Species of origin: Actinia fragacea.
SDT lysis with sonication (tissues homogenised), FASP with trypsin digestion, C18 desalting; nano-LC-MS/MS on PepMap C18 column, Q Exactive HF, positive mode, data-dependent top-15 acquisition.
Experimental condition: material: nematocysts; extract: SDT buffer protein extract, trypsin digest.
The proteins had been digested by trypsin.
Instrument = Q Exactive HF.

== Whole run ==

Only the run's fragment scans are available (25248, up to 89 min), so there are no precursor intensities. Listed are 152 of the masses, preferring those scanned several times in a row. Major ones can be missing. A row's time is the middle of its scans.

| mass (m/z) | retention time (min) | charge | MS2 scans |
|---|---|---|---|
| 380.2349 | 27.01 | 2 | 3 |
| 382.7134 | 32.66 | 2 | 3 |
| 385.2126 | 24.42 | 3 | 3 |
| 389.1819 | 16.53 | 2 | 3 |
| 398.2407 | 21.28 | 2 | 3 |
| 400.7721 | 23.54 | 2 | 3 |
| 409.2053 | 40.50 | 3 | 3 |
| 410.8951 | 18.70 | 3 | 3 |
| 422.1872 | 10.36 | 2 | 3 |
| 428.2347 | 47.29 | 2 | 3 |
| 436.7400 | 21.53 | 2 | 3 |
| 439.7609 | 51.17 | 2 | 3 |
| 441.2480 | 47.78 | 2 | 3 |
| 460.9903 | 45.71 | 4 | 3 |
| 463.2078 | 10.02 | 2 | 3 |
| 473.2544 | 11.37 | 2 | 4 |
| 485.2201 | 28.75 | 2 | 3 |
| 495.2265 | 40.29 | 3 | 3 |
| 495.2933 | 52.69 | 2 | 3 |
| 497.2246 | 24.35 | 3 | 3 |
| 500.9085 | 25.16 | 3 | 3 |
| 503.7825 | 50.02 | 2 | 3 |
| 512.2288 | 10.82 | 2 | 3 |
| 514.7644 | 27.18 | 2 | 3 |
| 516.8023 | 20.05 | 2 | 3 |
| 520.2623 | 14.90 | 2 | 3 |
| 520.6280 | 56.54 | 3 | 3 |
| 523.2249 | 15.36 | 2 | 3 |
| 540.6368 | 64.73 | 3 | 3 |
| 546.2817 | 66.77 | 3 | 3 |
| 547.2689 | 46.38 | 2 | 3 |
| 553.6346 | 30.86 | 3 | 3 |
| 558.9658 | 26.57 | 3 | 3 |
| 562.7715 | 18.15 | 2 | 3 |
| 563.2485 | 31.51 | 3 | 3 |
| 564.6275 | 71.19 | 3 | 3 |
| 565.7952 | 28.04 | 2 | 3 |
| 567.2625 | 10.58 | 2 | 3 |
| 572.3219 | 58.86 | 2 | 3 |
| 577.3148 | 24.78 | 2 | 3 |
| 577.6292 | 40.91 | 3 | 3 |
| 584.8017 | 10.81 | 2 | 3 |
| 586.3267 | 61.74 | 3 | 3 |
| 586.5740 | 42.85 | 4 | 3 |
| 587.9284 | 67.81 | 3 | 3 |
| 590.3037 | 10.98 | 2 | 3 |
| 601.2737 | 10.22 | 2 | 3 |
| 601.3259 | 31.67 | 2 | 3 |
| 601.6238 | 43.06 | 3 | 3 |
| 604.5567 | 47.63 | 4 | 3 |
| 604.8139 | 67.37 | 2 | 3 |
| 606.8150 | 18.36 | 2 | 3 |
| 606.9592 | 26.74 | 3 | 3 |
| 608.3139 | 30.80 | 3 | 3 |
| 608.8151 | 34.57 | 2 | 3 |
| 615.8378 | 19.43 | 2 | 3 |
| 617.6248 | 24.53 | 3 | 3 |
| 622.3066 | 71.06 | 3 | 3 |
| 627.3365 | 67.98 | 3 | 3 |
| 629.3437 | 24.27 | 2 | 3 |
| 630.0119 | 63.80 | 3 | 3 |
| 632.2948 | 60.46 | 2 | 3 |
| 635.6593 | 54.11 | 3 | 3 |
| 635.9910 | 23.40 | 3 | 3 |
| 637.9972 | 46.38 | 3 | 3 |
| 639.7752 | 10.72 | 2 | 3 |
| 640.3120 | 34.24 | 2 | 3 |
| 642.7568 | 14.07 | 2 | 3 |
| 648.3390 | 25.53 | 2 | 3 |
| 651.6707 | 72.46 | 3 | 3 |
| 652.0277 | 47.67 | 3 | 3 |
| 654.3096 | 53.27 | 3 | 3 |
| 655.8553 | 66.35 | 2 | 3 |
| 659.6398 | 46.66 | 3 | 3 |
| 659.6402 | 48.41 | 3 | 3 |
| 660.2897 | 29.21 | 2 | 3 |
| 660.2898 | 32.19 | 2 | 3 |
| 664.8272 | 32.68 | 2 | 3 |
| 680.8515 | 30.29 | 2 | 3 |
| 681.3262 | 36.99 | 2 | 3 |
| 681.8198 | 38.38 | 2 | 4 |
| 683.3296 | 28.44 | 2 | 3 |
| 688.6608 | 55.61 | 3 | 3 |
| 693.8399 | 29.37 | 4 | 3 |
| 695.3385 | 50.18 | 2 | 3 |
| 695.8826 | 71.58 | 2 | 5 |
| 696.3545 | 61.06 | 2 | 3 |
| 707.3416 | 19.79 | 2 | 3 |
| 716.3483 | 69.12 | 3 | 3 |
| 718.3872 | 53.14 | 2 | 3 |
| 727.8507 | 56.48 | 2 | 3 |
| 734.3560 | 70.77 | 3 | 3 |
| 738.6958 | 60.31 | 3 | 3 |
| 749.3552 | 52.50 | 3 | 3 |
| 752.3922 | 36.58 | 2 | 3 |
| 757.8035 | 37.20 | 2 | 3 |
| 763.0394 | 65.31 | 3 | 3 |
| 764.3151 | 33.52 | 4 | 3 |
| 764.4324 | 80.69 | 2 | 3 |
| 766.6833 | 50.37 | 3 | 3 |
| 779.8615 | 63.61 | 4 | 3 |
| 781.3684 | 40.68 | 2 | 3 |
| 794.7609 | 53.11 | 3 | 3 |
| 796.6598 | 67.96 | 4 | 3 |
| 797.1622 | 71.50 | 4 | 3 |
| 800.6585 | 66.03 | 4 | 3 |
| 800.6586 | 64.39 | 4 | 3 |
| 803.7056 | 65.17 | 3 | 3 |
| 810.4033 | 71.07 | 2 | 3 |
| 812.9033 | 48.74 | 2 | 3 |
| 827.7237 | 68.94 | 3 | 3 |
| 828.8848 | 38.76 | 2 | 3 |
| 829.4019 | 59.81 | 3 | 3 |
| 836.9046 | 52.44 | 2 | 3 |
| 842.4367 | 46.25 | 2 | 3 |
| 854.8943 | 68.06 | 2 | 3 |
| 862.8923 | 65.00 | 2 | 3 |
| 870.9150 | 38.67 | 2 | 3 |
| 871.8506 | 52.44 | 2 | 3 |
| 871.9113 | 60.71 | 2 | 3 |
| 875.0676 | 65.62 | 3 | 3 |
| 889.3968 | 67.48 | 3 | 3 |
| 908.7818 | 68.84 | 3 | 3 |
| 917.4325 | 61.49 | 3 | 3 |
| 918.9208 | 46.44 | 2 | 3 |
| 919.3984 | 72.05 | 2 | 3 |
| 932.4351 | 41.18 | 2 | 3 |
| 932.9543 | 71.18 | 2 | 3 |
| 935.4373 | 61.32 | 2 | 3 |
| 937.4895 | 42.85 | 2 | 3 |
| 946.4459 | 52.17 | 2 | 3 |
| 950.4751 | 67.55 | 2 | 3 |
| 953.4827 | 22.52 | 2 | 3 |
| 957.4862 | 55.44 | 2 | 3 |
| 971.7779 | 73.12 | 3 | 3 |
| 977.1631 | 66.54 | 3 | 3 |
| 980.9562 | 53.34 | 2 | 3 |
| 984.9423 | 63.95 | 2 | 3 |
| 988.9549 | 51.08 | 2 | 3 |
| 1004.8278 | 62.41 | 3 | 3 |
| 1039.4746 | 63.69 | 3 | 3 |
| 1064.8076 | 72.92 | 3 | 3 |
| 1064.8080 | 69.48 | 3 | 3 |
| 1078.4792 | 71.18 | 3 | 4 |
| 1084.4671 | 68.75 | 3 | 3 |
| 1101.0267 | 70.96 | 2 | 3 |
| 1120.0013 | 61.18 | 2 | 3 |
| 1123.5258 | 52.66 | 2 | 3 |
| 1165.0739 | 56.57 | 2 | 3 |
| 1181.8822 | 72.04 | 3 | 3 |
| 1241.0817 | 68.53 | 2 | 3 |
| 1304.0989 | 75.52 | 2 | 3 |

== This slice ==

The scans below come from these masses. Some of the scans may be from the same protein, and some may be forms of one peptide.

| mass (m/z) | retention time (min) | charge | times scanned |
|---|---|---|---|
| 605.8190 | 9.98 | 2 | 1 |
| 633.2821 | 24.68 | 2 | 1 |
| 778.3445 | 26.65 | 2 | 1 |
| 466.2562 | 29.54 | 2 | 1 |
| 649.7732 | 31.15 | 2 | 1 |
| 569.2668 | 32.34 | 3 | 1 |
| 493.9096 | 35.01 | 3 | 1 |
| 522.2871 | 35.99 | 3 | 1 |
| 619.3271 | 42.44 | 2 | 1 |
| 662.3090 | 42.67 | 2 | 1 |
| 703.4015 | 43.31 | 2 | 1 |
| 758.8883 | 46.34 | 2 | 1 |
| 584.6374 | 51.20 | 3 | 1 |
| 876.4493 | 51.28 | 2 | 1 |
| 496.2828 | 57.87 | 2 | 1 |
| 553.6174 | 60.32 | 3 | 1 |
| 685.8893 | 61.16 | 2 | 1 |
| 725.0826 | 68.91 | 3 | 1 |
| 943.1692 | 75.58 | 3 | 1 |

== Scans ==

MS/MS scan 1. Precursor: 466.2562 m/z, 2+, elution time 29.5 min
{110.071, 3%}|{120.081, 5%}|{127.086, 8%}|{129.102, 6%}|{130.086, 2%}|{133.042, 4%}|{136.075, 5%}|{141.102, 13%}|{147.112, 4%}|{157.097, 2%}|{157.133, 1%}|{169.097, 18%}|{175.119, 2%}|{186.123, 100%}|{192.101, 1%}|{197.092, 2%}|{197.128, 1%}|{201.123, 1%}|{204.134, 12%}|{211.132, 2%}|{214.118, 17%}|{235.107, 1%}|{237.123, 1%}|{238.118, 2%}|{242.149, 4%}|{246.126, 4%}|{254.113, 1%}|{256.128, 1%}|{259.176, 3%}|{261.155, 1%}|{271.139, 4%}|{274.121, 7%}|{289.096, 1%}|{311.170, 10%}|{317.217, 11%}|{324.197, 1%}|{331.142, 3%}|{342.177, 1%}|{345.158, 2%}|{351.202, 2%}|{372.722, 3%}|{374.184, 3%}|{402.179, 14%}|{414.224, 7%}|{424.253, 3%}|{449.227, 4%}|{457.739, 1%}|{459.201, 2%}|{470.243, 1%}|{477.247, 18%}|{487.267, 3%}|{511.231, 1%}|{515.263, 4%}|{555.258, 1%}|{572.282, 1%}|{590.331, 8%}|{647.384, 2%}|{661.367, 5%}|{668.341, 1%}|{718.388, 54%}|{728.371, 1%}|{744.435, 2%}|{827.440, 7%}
Call: NVGAVC[Propionamide]IGK
Estimated probability: 75%
Other candidates: another sequence or form (25%)
Source protein: Alpha-adducin-like (LOC116291292, A0A6P8HNR1, Actinia tenebrosa), if the peptide is right
Peaks accounted for:
- 186.123: a2
- 718.388: y7
- 214.118: b2
- 402.179: int(GAVC[Propionamide])
- 204.134: y2
- 317.217: y3
- 590.331: y5
- 274.121: int(VC[Propionamide])
- 129.102: y1-H2O
- 661.367: y6
- 147.112: y1
- 246.126: int(VC[Propionamide]-CO)
- 271.139: b3
- 197.092: b2-NH3
- 130.086: y1-NH3
- 345.158: int(AVC[Propionamide])
- 157.097: int(VG)
- 728.371: b7
- 342.177: b4
- 254.113: b3-NH3
- 457.739: parent-NH3^2

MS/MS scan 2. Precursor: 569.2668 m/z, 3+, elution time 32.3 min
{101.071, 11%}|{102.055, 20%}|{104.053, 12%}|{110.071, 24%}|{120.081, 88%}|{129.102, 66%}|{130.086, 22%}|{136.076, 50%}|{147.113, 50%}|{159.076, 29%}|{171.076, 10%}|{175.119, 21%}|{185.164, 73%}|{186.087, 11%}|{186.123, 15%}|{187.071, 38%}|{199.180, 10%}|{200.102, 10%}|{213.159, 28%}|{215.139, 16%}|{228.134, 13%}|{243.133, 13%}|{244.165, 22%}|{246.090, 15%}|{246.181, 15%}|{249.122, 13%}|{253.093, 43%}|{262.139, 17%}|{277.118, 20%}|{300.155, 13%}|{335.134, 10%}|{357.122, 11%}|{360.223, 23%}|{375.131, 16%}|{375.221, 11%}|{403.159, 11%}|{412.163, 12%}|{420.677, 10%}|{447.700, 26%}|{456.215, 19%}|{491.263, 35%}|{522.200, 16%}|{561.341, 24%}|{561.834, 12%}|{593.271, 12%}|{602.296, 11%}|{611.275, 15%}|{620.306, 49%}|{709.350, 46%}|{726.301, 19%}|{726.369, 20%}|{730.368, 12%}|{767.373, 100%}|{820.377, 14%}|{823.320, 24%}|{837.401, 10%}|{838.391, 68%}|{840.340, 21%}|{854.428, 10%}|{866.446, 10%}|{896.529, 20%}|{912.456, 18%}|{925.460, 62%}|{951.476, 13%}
Call: DHKTEDNVFEMNVK
Estimated probability: 99%
Other candidates: nothing close
Source protein: Uncharacterized protein LOC116303895 (LOC116303895, A0A6P8IQZ9, Actinia tenebrosa)
Peaks accounted for:
- 767.373: y6
- 120.081: imm F
- 129.102: y1-H2O
- 147.113: y1
- 620.306: y5
- 253.093: b2
- 491.263: y4
- 110.071: imm H
- 823.320: b7-NH3
- 360.223: y3
- 130.086: y1-NH3
- 840.340: b7
- 102.055: imm E
- 726.301: b6
- 522.200: int(FEMN)
- 375.131: int(EMN)
- 246.181: y2
- 611.275: b5
- 412.163: b7-NH3^2
- 104.053: imm M
- 593.271: b5-H2O
- 357.122: int(EMN-H2O)
- 602.296: y5-H2O
- 420.677: b7^2
- 866.446: y7

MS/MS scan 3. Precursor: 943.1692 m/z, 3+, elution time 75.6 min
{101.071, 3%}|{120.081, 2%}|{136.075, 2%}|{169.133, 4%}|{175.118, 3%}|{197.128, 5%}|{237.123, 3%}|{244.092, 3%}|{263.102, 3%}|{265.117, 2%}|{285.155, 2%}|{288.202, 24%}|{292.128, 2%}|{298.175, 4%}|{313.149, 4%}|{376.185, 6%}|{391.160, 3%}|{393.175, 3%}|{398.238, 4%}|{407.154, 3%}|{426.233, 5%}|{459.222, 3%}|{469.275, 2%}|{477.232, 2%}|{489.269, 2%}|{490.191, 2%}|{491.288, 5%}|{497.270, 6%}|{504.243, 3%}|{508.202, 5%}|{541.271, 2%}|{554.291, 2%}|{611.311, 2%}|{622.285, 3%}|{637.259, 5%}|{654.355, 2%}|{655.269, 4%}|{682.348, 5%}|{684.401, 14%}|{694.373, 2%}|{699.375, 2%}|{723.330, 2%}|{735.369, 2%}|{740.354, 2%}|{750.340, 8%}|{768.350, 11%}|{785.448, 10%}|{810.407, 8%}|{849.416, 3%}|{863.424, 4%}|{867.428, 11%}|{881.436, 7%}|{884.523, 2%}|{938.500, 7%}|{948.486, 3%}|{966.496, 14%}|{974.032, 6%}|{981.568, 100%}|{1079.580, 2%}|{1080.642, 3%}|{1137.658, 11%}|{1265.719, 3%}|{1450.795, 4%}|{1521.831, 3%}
Call: TYQDFLIPTGGIAGGAQGVPVTPIADIR
Estimated probability: 99%
Other candidates: nothing close
Source protein: Alpha-adducin-like (LOC116291292, A0A6P8HNR1, Actinia tenebrosa)
Peaks accounted for:
- 981.568: y9
- 288.202: y2
- 684.401: y6
- 1137.658: y11
- 768.350: b6
- 785.448: y7
- 750.340: b6-H2O
- 881.436: b7
- 974.032: y21^2
- 497.270: int(PTGGIA)
- 376.185: int(DFL)
- 508.202: b4
- 426.233: int(PTGGI)
- 491.288: y9^2
- 197.128: int(VP)
- 637.259: b5-H2O
- 169.133: int(VP-CO)
- 863.424: b7-H2O
- 655.269: b5
- 298.175: int(PVT)
- 1450.795: y15
- 313.149: int(PTGG)
- 101.071: imm Q
- 237.123: a2
- 263.102: int(DF)
- 1265.719: y12
- 244.092: int(QD)
- 1080.642: y10
- 175.118: y1
- 1521.831: y16
- 504.243: int(QDFL)
- 393.175: b3
- 391.160: int(QDF)
- 407.154: int(YQD)
- 265.117: b2
- 489.269: int(DFLI)
- 292.128: int(YQ)
- 740.354: a6
- 884.523: y8
- 490.191: b4-H2O
- 120.081: imm F
- 136.075: imm Y
- 285.155: int(QGV)

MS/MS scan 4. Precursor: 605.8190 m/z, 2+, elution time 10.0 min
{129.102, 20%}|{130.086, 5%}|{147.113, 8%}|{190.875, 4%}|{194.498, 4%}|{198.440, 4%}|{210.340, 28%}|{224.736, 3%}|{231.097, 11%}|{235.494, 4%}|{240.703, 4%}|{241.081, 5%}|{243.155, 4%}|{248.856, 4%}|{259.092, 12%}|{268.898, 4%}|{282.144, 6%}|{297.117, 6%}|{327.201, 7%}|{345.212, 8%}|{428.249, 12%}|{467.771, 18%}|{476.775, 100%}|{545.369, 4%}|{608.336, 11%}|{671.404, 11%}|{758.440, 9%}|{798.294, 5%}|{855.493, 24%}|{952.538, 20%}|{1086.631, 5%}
Call: EEPPSPTKPTK
Estimated probability: 99%
Other candidates: nothing close
Source protein: Alpha-adducin-like (LOC116291292, A0A6P8HNR1, Actinia tenebrosa)
Peaks accounted for:
- 476.775: y9^2
- 855.493: y8
- 952.538: y9
- 129.102: y1-H2O
- 467.771: y9-H2O^2
- 259.092: b2
- 428.249: y8^2
- 671.404: y6
- 608.336: int(PPSPTK)
- 231.097: a2
- 758.440: y7
- 147.113: y1
- 345.212: y3
- 327.201: y3-H2O
- 282.144: int(PPS)
- 241.081: b2-H2O
- 130.086: y1-NH3

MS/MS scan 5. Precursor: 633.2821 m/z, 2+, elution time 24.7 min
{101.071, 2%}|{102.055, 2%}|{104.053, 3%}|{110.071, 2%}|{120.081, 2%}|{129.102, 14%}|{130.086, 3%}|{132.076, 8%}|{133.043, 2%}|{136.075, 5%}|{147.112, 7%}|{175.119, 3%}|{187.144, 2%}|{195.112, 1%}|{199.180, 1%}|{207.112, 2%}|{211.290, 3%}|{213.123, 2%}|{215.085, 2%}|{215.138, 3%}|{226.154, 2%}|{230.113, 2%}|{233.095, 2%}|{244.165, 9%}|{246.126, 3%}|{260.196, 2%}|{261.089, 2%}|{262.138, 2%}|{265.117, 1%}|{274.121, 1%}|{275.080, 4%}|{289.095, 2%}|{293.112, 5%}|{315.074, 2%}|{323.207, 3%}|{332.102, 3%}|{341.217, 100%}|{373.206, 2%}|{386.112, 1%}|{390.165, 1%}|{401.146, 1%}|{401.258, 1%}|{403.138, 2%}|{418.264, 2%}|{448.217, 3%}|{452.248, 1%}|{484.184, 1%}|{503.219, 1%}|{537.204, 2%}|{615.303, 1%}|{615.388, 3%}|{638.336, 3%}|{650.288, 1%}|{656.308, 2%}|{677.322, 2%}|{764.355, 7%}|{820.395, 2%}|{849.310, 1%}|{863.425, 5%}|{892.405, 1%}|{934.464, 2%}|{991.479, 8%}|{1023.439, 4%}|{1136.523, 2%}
Call: NC[Carbamidomethyl]GAVSTQWDK
Estimated probability: 99%
Other candidates: nothing close
Source protein: Uncharacterized protein LOC116290838 (LOC116290838, A0A6P8HMD9, Actinia tenebrosa)
Peaks accounted for:
- 129.102: y1-H2O
- 991.479: y9
- 147.112: y1
- 764.355: y6
- 863.425: y7
- 275.080: b2
- 130.086: y1-NH3
- 448.217: y3
- 332.102: b3
- 133.043: imm C(cam)
- 403.138: b4
- 677.322: y5
- 101.071: imm Q
- 934.464: y8
- 262.138: y2
- 315.074: b3-NH3
- 386.112: b4-NH3

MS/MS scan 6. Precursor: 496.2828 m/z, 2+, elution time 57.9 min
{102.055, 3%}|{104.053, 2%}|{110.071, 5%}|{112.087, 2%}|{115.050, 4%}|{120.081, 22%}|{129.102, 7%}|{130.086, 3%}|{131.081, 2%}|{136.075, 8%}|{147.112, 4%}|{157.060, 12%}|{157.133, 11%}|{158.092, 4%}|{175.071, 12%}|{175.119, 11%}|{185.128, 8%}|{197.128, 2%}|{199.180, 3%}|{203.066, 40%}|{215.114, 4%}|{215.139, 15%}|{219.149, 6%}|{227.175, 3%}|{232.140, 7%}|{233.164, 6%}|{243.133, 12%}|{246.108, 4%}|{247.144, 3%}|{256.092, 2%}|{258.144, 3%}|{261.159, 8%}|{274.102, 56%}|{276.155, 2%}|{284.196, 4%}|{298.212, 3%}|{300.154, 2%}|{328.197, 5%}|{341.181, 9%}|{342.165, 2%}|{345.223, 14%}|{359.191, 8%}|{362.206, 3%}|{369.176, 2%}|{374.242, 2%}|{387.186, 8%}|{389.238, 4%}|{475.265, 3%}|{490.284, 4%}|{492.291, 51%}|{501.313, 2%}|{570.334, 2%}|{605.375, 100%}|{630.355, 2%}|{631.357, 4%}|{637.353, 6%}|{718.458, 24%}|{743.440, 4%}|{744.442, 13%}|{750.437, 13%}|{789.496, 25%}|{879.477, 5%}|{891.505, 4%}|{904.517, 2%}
Call: SDAILFLGR
Estimated probability: 99%
Other candidates: nothing close
Source protein: Serpin B6-like (LOC116303479, A0A6P8IPU0, Actinia tenebrosa)
Peaks accounted for:
- 605.375: y5
- 274.102: b3
- 492.291: y4
- 203.066: b2
- 789.496: y7
- 718.458: y6
- 120.081: imm F
- 345.223: y3
- 175.071: a2
- 175.119: y1
- 157.133: int(AI-CO)
- 261.159: int(LF)
- 359.191: a4
- 387.186: b4
- 185.128: int(AI)
- 232.140: y2
- 233.164: int(LF-CO)
- 328.197: y3-NH3
- 246.108: a3
- 158.092: y1-NH3
- 215.114: y2-NH3
- 475.265: y4-NH3
- 227.175: int(IL)
- 298.212: int(AIL)
- 199.180: int(IL-CO)
- 256.092: b3-H2O
- 374.242: int(ILF)
- 300.154: int(DAI)
- 904.517: y8
- 369.176: b4-H2O
- 112.087: imm R-NH3

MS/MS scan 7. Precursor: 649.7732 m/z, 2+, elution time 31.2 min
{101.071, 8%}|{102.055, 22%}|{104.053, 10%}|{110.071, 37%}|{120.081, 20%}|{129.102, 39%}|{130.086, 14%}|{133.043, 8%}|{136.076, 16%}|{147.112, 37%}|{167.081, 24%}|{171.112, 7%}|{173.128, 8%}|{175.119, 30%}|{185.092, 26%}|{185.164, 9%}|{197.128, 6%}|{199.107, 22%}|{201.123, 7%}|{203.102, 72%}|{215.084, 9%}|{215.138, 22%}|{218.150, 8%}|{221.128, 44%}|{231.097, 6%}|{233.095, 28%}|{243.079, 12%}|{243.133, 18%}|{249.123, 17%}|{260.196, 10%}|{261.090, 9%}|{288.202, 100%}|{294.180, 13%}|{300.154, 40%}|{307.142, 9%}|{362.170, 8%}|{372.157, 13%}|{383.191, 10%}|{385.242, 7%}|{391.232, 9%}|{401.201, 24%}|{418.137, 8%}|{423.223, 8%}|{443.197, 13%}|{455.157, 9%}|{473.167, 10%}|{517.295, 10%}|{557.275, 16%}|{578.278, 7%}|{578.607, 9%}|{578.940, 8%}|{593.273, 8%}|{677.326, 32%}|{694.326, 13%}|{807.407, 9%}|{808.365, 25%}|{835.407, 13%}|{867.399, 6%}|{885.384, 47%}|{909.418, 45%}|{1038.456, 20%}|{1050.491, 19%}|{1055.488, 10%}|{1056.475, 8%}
Call: EMETMC[Carbamidomethyl]EQLK
Estimated probability: 99%
Other candidates: nothing close
Source protein: ATP synthase subunit d, mitochondrial (LOC116302693, A0A6P8ILQ7, Actinia tenebrosa)
Peaks accounted for:
- 909.418: y7
- 129.102: y1-H2O
- 147.112: y1
- 677.326: y5
- 233.095: a2
- 808.365: y6
- 102.055: a1
- 1038.456: y8
- 130.086: y1-NH3
- 243.079: b2-H2O
- 473.167: b4-H2O
- 104.053: imm M
- 260.196: y2
- 517.295: y4
- 261.090: b2
- 133.043: imm C(cam)
- 101.071: imm Q
- 418.137: int(C[Carbamidomethyl]EQ)
Likely interfering peptide: TFDQLTTEESK, 2+, precursor 649.81. Ions: b2 249.123, y5 593.273, y6 694.326, y7 807.407, y9 1050.491

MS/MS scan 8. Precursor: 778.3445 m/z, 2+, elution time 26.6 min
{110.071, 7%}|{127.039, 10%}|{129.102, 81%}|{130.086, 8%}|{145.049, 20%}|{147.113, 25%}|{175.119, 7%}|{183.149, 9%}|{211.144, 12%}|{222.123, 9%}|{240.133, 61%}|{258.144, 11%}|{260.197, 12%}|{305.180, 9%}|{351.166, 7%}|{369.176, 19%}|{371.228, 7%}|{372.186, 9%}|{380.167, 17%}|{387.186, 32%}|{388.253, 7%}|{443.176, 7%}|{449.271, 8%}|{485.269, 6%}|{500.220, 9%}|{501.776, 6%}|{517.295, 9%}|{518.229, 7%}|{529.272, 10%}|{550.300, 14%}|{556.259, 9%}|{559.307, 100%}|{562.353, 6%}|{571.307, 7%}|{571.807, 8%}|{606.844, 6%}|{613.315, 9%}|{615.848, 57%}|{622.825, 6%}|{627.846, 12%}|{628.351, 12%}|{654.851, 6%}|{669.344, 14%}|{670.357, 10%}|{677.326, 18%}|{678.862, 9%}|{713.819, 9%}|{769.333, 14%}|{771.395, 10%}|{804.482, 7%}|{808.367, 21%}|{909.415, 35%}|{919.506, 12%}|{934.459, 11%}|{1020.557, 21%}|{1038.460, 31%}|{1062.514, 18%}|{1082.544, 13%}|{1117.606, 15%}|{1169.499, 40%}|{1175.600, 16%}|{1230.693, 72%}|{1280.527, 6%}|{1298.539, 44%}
Against scan 7, the neutral mass is about 257.14 Da heavier. Recurring here: scan 7's y1, y2, y4, y5, y6, y7 and y8. Shifted by that mass: scan 7's b2 to 518.229 (b4 here).
Call: EKEMETMC[Carbamidomethyl]EQLK
Estimated probability: 99%
Other candidates: nothing close
Source protein: ATP synthase subunit d, mitochondrial (LOC116302693, A0A6P8ILQ7, Actinia tenebrosa)
Peaks accounted for:
- 129.102: y1-H2O
- 240.133: b2-H2O
- 1298.539: y10
- 1169.499: y9
- 909.415: y7
- 387.186: b3
- 1038.460: y8
- 147.113: y1
- 808.367: y6
- 369.176: b3-H2O
- 677.326: y5
- 769.333: parent-H2O^2
- 260.197: y2
- 258.144: b2
- 500.220: b4-H2O
- 713.819: y11^2
- 517.295: y4
- 130.086: y1-NH3
- 388.253: y3
- 371.228: y3-NH3
- 518.229: b4
- 1280.527: y10-H2O

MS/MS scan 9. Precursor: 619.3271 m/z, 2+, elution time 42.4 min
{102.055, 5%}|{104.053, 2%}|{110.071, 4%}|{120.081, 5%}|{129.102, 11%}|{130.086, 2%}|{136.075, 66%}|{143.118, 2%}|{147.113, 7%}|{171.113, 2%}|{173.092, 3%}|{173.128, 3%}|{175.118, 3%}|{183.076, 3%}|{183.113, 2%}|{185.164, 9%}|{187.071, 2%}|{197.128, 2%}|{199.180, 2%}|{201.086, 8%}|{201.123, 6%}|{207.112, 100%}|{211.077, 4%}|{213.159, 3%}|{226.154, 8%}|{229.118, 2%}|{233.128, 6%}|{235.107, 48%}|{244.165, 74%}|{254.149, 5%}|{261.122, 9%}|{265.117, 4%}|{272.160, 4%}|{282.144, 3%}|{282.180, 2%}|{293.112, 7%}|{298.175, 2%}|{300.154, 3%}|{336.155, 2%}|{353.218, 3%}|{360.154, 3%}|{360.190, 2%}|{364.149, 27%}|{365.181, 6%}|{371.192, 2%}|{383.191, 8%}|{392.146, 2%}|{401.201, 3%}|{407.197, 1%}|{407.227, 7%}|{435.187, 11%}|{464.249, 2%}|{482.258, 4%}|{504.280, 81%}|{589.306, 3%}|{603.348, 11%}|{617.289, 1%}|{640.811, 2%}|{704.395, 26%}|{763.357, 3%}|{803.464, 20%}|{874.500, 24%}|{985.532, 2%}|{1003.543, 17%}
Call: AYEAVTVPYPK
Estimated probability: 99%
Other candidates: nothing close
Source protein: ATP synthase subunit d, mitochondrial (LOC116302693, A0A6P8ILQ7, Actinia tenebrosa)
Peaks accounted for:
- 207.112: a2
- 504.280: y4
- 244.165: y2
- 136.075: imm Y
- 235.107: b2
- 364.149: b3
- 704.395: y6
- 874.500: y8
- 803.464: y7
- 1003.543: y9
- 129.102: y1-H2O
- 603.348: y5
- 435.187: b4
- 261.122: int(PY)
- 201.086: int(EA)
- 226.154: y2-H2O
- 293.112: int(YE)
- 407.227: y3
- 147.113: y1
- 233.128: int(PY-CO)
- 201.123: int(VT)
- 254.149: int(AVT-H2O)
- 102.055: imm E
- 265.117: int(YE-CO)
- 272.160: int(AVT)
- 173.128: int(VT-CO)
- 300.154: int(EAV)
- 173.092: int(EA-CO)
- 282.144: int(EAV-H2O)
- 401.201: int(EAVT)
- 183.076: int(EA-H2O)
- 183.113: int(VT-H2O)
- 143.118: int(AV-CO)
- 985.532: y9-H2O
- 171.113: int(AV)
- 360.190: int(VPY)
- 336.155: a3
- 130.086: y1-NH3
- 298.175: int(TVP)
- 197.128: int(VP)
- 617.289: b6-H2O

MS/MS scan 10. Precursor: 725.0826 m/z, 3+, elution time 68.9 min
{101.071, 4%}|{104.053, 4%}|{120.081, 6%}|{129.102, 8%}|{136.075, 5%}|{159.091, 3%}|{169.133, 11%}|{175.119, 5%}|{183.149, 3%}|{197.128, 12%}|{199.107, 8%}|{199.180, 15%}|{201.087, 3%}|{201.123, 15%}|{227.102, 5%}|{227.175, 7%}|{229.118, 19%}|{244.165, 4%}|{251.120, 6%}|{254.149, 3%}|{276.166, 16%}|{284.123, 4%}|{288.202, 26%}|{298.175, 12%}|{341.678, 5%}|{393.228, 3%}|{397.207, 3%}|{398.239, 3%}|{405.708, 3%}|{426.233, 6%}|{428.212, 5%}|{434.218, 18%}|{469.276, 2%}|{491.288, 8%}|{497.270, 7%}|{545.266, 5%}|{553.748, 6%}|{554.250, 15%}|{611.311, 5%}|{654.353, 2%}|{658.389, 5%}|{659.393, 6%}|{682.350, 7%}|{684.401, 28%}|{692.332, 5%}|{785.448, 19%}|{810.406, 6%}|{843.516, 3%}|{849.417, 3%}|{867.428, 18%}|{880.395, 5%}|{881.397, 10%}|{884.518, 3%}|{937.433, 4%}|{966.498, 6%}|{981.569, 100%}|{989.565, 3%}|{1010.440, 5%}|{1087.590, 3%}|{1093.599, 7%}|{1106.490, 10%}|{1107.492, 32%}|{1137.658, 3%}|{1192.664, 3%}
Compared with scan 3, this peptide measures about 654.26 Da lighter. Recurring here: that scan's y1, y2, y6, y7, y8, y9, y9^2 and y11. Shifted by that mass: that scan's b7 to 227.175 (b2 here).
Call: LIPTGGIAGGAQGVPVTPIADIR
Estimated probability: 90%
Other candidates: nothing close
Source protein: Alpha-adducin-like (LOC116291292, A0A6P8HNR1, Actinia tenebrosa)
Peaks accounted for:
- 981.569: y9
- 684.401: y6
- 288.202: y2
- 785.448: y7
- 199.180: a2
- 298.175: int(PVT)
- 491.288: y9^2
- 1093.599: b13
- 227.175: b2
- 497.270: int(PTGGIA)
- 426.233: int(PTGGI)
- 175.119: y1
- 101.071: imm Q
- 884.518: y8
- 1192.664: b14
- 254.149: int(GVP)
- 397.207: int(PIAD)
- 393.228: y7^2
- 1137.658: y11

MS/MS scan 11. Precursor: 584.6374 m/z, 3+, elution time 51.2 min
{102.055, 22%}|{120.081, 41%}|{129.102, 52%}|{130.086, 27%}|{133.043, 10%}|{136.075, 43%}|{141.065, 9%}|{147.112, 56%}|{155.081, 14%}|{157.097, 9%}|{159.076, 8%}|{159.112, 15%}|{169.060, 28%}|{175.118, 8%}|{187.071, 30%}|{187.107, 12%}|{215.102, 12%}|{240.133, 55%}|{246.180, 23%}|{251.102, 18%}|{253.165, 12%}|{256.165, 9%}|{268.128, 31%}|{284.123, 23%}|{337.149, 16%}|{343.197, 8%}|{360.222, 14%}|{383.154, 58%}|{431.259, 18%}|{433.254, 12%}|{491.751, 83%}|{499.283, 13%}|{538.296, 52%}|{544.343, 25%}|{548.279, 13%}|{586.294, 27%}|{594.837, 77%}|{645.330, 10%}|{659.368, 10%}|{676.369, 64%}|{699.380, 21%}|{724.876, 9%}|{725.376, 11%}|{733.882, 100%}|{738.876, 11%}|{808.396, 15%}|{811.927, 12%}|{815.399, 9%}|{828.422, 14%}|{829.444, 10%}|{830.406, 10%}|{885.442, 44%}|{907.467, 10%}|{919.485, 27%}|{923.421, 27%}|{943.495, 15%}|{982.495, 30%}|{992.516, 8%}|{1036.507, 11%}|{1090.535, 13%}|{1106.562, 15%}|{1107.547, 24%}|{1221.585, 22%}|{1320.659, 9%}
Call: EGVDYIRPYN[Deamidated]IANVK
Estimated probability: 99%
Other candidates: nothing close
Source protein: Proteasome subunit beta (LOC116296187, A0A6P8I530, Actinia tenebrosa)
Peaks accounted for:
- 733.882: y12^2
- 594.837: y10^2
- 676.369: y11^2
- 383.154: b4-H2O
- 147.112: y1
- 129.102: y1-H2O
- 538.296: y9^2
- 136.075: imm Y
- 268.128: b3-H2O
- 187.071: b2
- 169.060: b2-H2O
- 130.086: y1-NH3
- 919.485: y8
- 544.343: y5
- 246.180: y2
- 102.055: a1
- 431.259: y4
- 360.222: y3
- 548.279: int(DYIR)
- 187.107: int(VD-CO)
- 215.102: int(VD)
- 433.254: int(YIR)
- 811.927: y14^2
- 725.376: y12-NH3^2
- 659.368: y6
- 157.097: int(GV)
- 724.876: y12-H2O^2
- 815.399: b7-H2O
- 159.076: a2
- 343.197: y3-NH3

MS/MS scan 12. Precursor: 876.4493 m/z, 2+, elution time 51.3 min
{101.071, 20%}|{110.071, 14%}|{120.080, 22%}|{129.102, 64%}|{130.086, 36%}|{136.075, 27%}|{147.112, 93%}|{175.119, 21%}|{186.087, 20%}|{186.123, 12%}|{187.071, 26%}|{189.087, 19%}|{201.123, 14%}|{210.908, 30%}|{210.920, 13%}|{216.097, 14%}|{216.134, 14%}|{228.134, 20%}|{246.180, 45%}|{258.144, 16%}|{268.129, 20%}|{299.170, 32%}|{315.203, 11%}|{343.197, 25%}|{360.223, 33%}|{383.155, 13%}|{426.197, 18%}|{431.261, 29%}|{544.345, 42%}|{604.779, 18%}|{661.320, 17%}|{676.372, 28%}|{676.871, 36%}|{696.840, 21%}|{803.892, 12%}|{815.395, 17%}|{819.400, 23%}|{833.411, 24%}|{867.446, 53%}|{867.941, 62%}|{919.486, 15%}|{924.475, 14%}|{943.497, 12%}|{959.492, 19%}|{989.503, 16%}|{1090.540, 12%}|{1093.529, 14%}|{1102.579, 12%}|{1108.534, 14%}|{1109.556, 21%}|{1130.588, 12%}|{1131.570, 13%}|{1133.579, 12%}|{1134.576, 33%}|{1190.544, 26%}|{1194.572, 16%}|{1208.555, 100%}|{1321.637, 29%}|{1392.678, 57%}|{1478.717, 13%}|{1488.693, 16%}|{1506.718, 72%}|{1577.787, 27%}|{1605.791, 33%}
The same neutral mass as scan 11, in a different charge state and at about the same time. The peaks in common include scan 11's b2, y1, y2, y3, y4, y5, y8 and y11^2.
Call: EGVDYIRPYN[Deamidated]IANVK
Estimated probability: 99%
Other candidates: nothing close
Source protein: Proteasome subunit beta (LOC116296187, A0A6P8I530, Actinia tenebrosa)
Peaks accounted for:
- 1208.555: b10
- 147.112: y1
- 1506.718: b13
- 129.102: y1-H2O
- 867.941: parent-NH3^2
- 1392.678: b12
- 867.446: parent-H2O^2
- 246.180: y2
- 544.345: y5
- 130.086: y1-NH3
- 676.871: y11^2+i
- 1605.791: b14
- 360.223: y3
- 299.170: int(IAN)
- 1321.637: b11
- 431.261: y4
- 676.372: y11^2
- 136.075: imm Y
- 1577.787: a14
- 1190.544: b10-H2O
- 187.071: b2
- 343.197: y3-NH3
- 833.411: b7
- 696.840: b12^2
- 268.129: b3-H2O
- 186.087: int(AN)
- 604.779: b10^2
- 815.395: b7-H2O
- 661.320: b11^2
- 258.144: a3
- 919.486: y8
- 1093.529: b9
- 383.155: b4-H2O
- 1478.717: a13

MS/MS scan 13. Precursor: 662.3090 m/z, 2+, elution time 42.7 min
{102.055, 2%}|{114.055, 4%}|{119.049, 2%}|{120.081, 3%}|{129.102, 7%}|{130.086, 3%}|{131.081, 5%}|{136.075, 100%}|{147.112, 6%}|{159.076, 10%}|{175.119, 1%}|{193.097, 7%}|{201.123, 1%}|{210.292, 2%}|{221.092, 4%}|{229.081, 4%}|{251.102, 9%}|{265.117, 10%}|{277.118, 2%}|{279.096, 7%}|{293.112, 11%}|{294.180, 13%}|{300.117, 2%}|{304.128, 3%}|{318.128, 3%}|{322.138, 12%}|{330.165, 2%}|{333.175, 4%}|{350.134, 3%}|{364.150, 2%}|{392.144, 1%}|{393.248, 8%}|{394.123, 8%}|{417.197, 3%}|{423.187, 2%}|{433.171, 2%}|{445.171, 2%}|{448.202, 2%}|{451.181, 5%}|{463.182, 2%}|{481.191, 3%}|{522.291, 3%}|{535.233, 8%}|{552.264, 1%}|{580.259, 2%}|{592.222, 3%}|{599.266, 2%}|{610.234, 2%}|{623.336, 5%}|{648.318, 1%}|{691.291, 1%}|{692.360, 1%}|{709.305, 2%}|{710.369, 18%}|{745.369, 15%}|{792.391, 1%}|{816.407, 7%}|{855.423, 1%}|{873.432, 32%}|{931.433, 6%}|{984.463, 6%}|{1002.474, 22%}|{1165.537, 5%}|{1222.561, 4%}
Call: TGYEYSTEVFK
Estimated probability: 99%
Other candidates: nothing close
Source protein: Alpha-adducin-like (LOC116291292, A0A6P8HNR1, Actinia tenebrosa)
Peaks accounted for:
- 136.075: imm Y
- 873.432: y7
- 1002.474: y8
- 710.369: y6
- 294.180: y2
- 322.138: b3
- 293.112: int(YE)
- 159.076: b2
- 265.117: int(YE-CO)
- 251.102: int(YS)
- 393.248: y3
- 193.097: int(GY-CO)
- 129.102: y1-H2O
- 147.112: y1
- 984.463: y8-H2O
- 451.181: b4
- 623.336: y5
- 131.081: a2
- 1165.537: y9
- 1222.561: y10
- 221.092: int(GY)
- 130.086: y1-NH3
- 318.128: int(STE)
- 120.081: imm F
- 417.197: int(STEV)
- 522.291: y4
- 481.191: int(EYST)
- 350.134: int(GYE)
- 304.128: b3-H2O
- 300.117: int(STE-H2O)
- 423.187: a4
- 330.165: int(TEV)
- 433.171: b4-H2O
- 102.055: imm E
- 855.423: y7-H2O
- 692.360: y6-H2O

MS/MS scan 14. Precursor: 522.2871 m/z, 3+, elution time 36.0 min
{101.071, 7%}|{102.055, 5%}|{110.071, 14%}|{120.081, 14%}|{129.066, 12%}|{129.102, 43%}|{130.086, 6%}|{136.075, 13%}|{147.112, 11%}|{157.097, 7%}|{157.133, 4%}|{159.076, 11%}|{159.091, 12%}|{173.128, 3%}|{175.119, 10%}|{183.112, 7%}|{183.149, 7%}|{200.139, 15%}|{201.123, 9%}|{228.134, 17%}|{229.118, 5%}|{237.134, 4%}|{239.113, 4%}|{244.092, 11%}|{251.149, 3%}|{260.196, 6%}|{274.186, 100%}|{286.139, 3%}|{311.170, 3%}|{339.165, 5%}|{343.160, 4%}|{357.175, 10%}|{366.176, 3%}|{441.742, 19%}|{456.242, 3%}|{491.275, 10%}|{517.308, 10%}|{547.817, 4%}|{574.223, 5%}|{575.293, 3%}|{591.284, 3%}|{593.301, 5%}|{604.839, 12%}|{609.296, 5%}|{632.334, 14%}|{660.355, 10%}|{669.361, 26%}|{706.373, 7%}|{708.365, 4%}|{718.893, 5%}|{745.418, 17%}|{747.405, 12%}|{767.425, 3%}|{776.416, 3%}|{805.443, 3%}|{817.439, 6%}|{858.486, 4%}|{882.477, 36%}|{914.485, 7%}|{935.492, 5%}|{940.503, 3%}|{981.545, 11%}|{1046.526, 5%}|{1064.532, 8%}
Call: AGVENLVHIDKDVR
Estimated probability: 99%
Other candidates: nothing close
Source protein: Alpha-adducin-like (LOC116291292, A0A6P8HNR1, Actinia tenebrosa)
Peaks accounted for:
- 274.186: y2
- 129.102: int(GV-CO)
- 882.477: y7
- 669.361: y11^2
- 441.742: y7^2
- 228.134: b3
- 745.418: y6
- 200.139: a3
- 632.334: y5
- 110.071: imm H
- 604.839: y10^2
- 129.066: b2
- 747.405: y13^2
- 244.092: int(EN)
- 981.545: y8
- 175.119: y1
- 660.355: y11-H2O^2
- 517.308: y4
- 357.175: b4
- 491.275: y8^2
- 201.123: int(VE-CO)
- 101.071: a2
- 157.097: int(GV)
- 229.118: int(VE)
- 718.893: y12^2
- 339.165: b4-H2O
- 102.055: imm E
- 547.817: y9^2
- 343.160: int(VEN)
- 237.134: int(VH)
- 251.149: int(HI)
- 286.139: int(GVE)
- 456.242: int(VENL)
- 366.176: int(HID)

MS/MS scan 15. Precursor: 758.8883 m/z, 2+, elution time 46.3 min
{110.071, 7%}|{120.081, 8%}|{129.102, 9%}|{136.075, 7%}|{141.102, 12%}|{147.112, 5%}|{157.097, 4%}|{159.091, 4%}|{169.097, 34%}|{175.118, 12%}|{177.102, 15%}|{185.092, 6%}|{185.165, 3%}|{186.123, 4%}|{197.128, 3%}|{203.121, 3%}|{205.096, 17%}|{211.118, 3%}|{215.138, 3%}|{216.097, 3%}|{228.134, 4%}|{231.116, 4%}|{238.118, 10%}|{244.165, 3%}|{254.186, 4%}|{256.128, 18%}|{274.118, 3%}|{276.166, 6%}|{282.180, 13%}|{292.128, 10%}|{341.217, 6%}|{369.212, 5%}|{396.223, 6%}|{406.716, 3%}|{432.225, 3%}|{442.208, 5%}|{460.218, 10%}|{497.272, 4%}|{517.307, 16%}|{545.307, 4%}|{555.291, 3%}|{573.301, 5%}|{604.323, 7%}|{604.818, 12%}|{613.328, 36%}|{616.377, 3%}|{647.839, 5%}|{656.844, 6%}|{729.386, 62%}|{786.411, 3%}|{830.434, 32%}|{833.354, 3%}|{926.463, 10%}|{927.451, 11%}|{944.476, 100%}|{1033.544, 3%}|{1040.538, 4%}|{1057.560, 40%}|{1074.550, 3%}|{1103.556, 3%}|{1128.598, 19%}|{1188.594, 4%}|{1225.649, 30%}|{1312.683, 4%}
Call: GFSPAINTPDQITR
Estimated probability: 99%
Other candidates: nothing close
Source protein: Alpha-adducin-like (LOC116291292, A0A6P8HNR1, Actinia tenebrosa)
Peaks accounted for:
- 944.476: y8
- 729.386: y6
- 1057.560: y9
- 613.328: y11^2
- 169.097: int(PA)
- 830.434: y7
- 1225.649: y11
- 1128.598: y10
- 256.128: int(SPA)
- 205.096: b2
- 517.307: y4
- 177.102: a2
- 282.180: int(PAI)
- 604.818: y11-NH3^2
- 175.118: y1
- 141.102: int(PA-CO)
- 927.451: y8-NH3
- 460.218: b5
- 926.463: y8-H2O
- 238.118: int(SPA-H2O)
- 292.128: b3
- 120.081: imm F
- 604.323: y11-H2O^2
- 396.223: int(PAIN)
- 185.092: int(SP)
- 276.166: y2
- 656.844: y12^2
- 573.301: b6
- 442.208: b5-H2O
- 369.212: int(SPAI)
- 647.839: y12-H2O^2
- 157.097: int(SP-CO)
- 228.134: int(IN)
- 1312.683: y12
- 1040.538: y9-NH3
- 497.272: int(PAINT)
- 545.307: a6
- 555.291: b6-H2O
- 216.097: int(NT)
- 274.118: b3-H2O
- 432.225: a5
- 197.128: int(IT-H2O)
- 215.138: int(IT)
- 406.716: y7-H2O^2

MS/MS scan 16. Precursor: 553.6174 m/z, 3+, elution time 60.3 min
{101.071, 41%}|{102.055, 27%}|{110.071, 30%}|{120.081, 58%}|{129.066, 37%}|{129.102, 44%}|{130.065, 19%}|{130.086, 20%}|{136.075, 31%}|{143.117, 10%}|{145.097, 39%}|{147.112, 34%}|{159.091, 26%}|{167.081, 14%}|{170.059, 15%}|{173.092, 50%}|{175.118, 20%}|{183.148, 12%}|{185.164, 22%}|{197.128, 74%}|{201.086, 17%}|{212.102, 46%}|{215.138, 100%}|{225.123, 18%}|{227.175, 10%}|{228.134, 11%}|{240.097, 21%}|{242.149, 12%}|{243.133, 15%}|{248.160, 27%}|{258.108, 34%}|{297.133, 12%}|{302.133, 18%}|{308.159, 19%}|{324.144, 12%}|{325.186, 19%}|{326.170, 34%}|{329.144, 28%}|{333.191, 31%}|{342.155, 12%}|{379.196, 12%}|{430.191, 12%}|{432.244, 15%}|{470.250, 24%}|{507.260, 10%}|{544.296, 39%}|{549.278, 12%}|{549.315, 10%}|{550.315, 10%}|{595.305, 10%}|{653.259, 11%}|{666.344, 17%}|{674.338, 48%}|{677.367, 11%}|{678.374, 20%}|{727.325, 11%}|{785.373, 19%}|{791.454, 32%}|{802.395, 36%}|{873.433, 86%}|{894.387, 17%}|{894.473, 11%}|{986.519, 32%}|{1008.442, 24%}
Call: EITAEQIAQGFHWK at M+1
Estimated probability: 99%
Other candidates: nothing close
Source protein: Serpin B6-like (LOC116303479, A0A6P8IPU0, Actinia tenebrosa)
Peaks accounted for:
- 215.138: a2
- 873.433: y7
- 120.081: imm F
- 674.338: y5
- 129.102: y1-H2O
- 101.071: imm Q
- 802.395: y6
- 147.112: y1
- 326.170: b3-H2O
- 986.519: y8
- 333.191: y2
- 110.071: imm H
- 329.144: int(AEQ)
- 102.055: a1
- 159.091: imm W
- 470.250: y3
- 130.086: y1-NH3
- 785.373: y6-NH3
- 302.133: int(TAE)
- 225.123: b2-H2O
- 243.133: b2
- 430.191: int(TAEQ)
- 342.155: int(GFH)
- 549.278: y9-NH3^2

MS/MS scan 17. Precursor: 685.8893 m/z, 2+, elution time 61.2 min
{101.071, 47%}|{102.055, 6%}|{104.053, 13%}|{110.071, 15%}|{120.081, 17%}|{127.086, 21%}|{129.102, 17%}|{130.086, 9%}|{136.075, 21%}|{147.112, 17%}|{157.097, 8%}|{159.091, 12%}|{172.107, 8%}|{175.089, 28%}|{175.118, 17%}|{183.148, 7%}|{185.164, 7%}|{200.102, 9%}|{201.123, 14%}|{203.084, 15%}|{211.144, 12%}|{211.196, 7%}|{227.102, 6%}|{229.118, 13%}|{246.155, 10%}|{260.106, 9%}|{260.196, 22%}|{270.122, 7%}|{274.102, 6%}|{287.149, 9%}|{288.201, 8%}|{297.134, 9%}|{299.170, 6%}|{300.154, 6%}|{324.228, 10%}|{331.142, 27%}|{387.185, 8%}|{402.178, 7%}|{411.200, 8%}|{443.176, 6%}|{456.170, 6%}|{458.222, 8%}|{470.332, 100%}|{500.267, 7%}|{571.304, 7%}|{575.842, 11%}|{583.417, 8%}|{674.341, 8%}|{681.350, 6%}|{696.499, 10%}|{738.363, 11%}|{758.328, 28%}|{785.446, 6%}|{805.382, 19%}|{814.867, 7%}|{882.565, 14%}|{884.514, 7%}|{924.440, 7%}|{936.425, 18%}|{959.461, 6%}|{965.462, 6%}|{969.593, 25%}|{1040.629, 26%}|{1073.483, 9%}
Call: no peptide assigned

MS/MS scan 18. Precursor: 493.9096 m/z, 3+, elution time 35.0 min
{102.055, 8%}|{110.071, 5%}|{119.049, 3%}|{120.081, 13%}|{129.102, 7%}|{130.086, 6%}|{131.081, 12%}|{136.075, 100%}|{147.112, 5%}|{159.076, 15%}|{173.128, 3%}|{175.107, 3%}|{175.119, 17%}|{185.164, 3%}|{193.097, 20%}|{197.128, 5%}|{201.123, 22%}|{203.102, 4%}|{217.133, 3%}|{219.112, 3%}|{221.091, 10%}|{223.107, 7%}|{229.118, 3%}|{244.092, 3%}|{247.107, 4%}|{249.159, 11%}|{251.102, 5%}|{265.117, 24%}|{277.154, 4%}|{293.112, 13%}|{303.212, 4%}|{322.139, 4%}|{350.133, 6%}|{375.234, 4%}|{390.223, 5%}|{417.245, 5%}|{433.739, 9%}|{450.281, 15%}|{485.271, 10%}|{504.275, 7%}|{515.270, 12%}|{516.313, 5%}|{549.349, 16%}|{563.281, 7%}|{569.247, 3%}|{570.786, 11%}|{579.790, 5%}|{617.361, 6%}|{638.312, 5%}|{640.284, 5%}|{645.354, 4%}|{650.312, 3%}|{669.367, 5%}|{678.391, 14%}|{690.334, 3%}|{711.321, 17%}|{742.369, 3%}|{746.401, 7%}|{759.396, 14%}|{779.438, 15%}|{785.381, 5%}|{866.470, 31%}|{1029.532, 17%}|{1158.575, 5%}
Against scan 13, this peptide measures about 156.10 Da heavier. Recurring here: scan 13's b2 and b3. Moved by the same mass: that scan's y1 to 303.212 (y2 here), y2 to 450.281 (y3 here), y3 to 549.349 (y4 here), y4 to 678.391 (y5 here), y5 to 779.438 (y6 here).
Call: TGYEYSTEVFKR
Estimated probability: 99%
Other candidates: nothing close
Source protein: Alpha-adducin-like (LOC116291292, A0A6P8HNR1, Actinia tenebrosa)
Peaks accounted for:
- 136.075: imm Y
- 866.470: y7
- 265.117: int(YE-CO)
- 201.123: int(EV-CO)
- 193.097: int(GY-CO)
- 175.119: y1
- 1029.532: y8
- 549.349: y4
- 450.281: y3
- 159.076: b2
- 779.438: y6
- 678.391: y5
- 293.112: int(YE)
- 120.081: imm F
- 515.270: y8^2
- 131.081: a2
- 570.786: y9-H2O^2
- 221.091: int(GY)
- 433.739: y7^2
- 102.055: imm E
- 223.107: int(YS-CO)
- 350.133: int(GYE)
- 390.223: y6^2
- 1158.575: y9
- 251.102: int(YS)
- 579.790: y9^2
- 303.212: y2
- 322.139: b3
- 217.133: y3-NH3^2
- 229.118: int(EV)

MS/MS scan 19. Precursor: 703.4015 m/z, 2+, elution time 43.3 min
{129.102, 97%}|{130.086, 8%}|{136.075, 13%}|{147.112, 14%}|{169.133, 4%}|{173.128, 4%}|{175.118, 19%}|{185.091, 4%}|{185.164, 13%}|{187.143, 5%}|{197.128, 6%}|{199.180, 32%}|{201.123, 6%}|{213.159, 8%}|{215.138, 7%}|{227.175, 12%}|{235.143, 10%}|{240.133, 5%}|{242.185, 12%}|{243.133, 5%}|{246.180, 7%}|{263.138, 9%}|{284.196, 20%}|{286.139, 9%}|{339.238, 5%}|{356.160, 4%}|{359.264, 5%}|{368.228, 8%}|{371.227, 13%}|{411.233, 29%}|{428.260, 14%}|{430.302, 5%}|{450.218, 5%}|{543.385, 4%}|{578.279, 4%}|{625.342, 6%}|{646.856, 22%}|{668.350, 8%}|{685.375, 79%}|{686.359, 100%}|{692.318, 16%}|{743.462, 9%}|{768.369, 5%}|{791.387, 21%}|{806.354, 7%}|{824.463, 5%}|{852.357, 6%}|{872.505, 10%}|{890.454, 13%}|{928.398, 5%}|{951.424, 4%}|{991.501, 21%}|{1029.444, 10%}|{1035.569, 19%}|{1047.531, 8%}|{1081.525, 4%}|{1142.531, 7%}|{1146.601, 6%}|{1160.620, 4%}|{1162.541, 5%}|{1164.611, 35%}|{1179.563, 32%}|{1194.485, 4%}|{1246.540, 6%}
Call: IKEYEAELALVK
Estimated probability: 99%
Other candidates: nothing close
Source protein: ATP synthase subunit d, mitochondrial (LOC116302693, A0A6P8ILQ7, Actinia tenebrosa)
Peaks accounted for:
- 129.102: y1-H2O
- 1164.611: y10
- 646.856: y11^2
- 284.196: int(ALV)
- 1035.569: y9
- 147.112: y1
- 136.075: imm Y
- 371.227: b3
- 242.185: b2
- 872.505: y8
- 743.462: y7
- 1047.531: b9
- 130.086: y1-NH3
- 246.180: y2
- 1146.601: y10-H2O
- 430.302: y4
- 359.264: y3
- 543.385: y5
- 1160.620: b10

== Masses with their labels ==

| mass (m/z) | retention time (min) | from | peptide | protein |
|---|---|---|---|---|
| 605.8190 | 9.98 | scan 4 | EEPPSPTKPTK | Alpha-adducin-like (A0A6P8HNR1) |
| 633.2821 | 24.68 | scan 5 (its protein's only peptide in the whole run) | NC[Carbamidomethyl]GAVSTQWDK | Uncharacterized protein LOC116290838 (A0A6P8HMD9) (rests on one peptide) |
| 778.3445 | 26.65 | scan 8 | EKEMETMC[Carbamidomethyl]EQLK | ATP synthase subunit d, mitochondrial (A0A6P8ILQ7) |
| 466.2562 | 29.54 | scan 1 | NVGAVC[Propionamide]IGK (uncertain) | Alpha-adducin-like (A0A6P8HNR1), if the peptide is right |
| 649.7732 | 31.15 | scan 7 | EMETMC[Carbamidomethyl]EQLK | ATP synthase subunit d, mitochondrial (A0A6P8ILQ7) |
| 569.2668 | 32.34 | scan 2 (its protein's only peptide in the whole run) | DHKTEDNVFEMNVK | Uncharacterized protein LOC116303895 (A0A6P8IQZ9) (rests on one peptide) |
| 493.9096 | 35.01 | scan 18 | TGYEYSTEVFKR | Alpha-adducin-like (A0A6P8HNR1) |
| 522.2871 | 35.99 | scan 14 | AGVENLVHIDKDVR | Alpha-adducin-like (A0A6P8HNR1) |
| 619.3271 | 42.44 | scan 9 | AYEAVTVPYPK | ATP synthase subunit d, mitochondrial (A0A6P8ILQ7) |
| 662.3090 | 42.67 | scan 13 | TGYEYSTEVFK | Alpha-adducin-like (A0A6P8HNR1) |
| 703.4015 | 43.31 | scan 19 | IKEYEAELALVK | ATP synthase subunit d, mitochondrial (A0A6P8ILQ7) |
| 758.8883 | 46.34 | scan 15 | GFSPAINTPDQITR | Alpha-adducin-like (A0A6P8HNR1) |
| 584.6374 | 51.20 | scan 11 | EGVDYIRPYN[Deamidated]IANVK | Proteasome subunit beta (A0A6P8I530) |
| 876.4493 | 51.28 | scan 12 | EGVDYIRPYN[Deamidated]IANVK | Proteasome subunit beta (A0A6P8I530) |
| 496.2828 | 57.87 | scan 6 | SDAILFLGR | Serpin B6-like (A0A6P8IPU0) |
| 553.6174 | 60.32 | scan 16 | EITAEQIAQGFHWK at M+1 | Serpin B6-like (A0A6P8IPU0) |
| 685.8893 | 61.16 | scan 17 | unassigned | - |
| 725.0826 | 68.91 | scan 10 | LIPTGGIAGGAQGVPVTPIADIR | Alpha-adducin-like (A0A6P8HNR1) |
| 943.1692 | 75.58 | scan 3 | TYQDFLIPTGGIAGGAQGVPVTPIADIR | Alpha-adducin-like (A0A6P8HNR1) |

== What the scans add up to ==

- Scans 3, 4, 10, 13, 14, 15 and 18: 7 peptides of Alpha-adducin-like (LOC116291292, A0A6P8HNR1, Actinia tenebrosa). These scans cover residues 29-42, 87-114, 319-332 and 371-393 of its 592 residues. Scan 1 may belong here too.
- Scans 6 and 16: 2 peptides of Serpin B6-like (LOC116303479, A0A6P8IPU0, Actinia tenebrosa). These scans cover residues 125-138 and 446-454 of its 462 residues.
- Scans 7, 8, 9 and 19: 4 peptides of ATP synthase subunit d, mitochondrial (LOC116302693, A0A6P8ILQ7, Actinia tenebrosa). These scans cover residues 73-83, 94-105 and 112-123 of its 157 residues.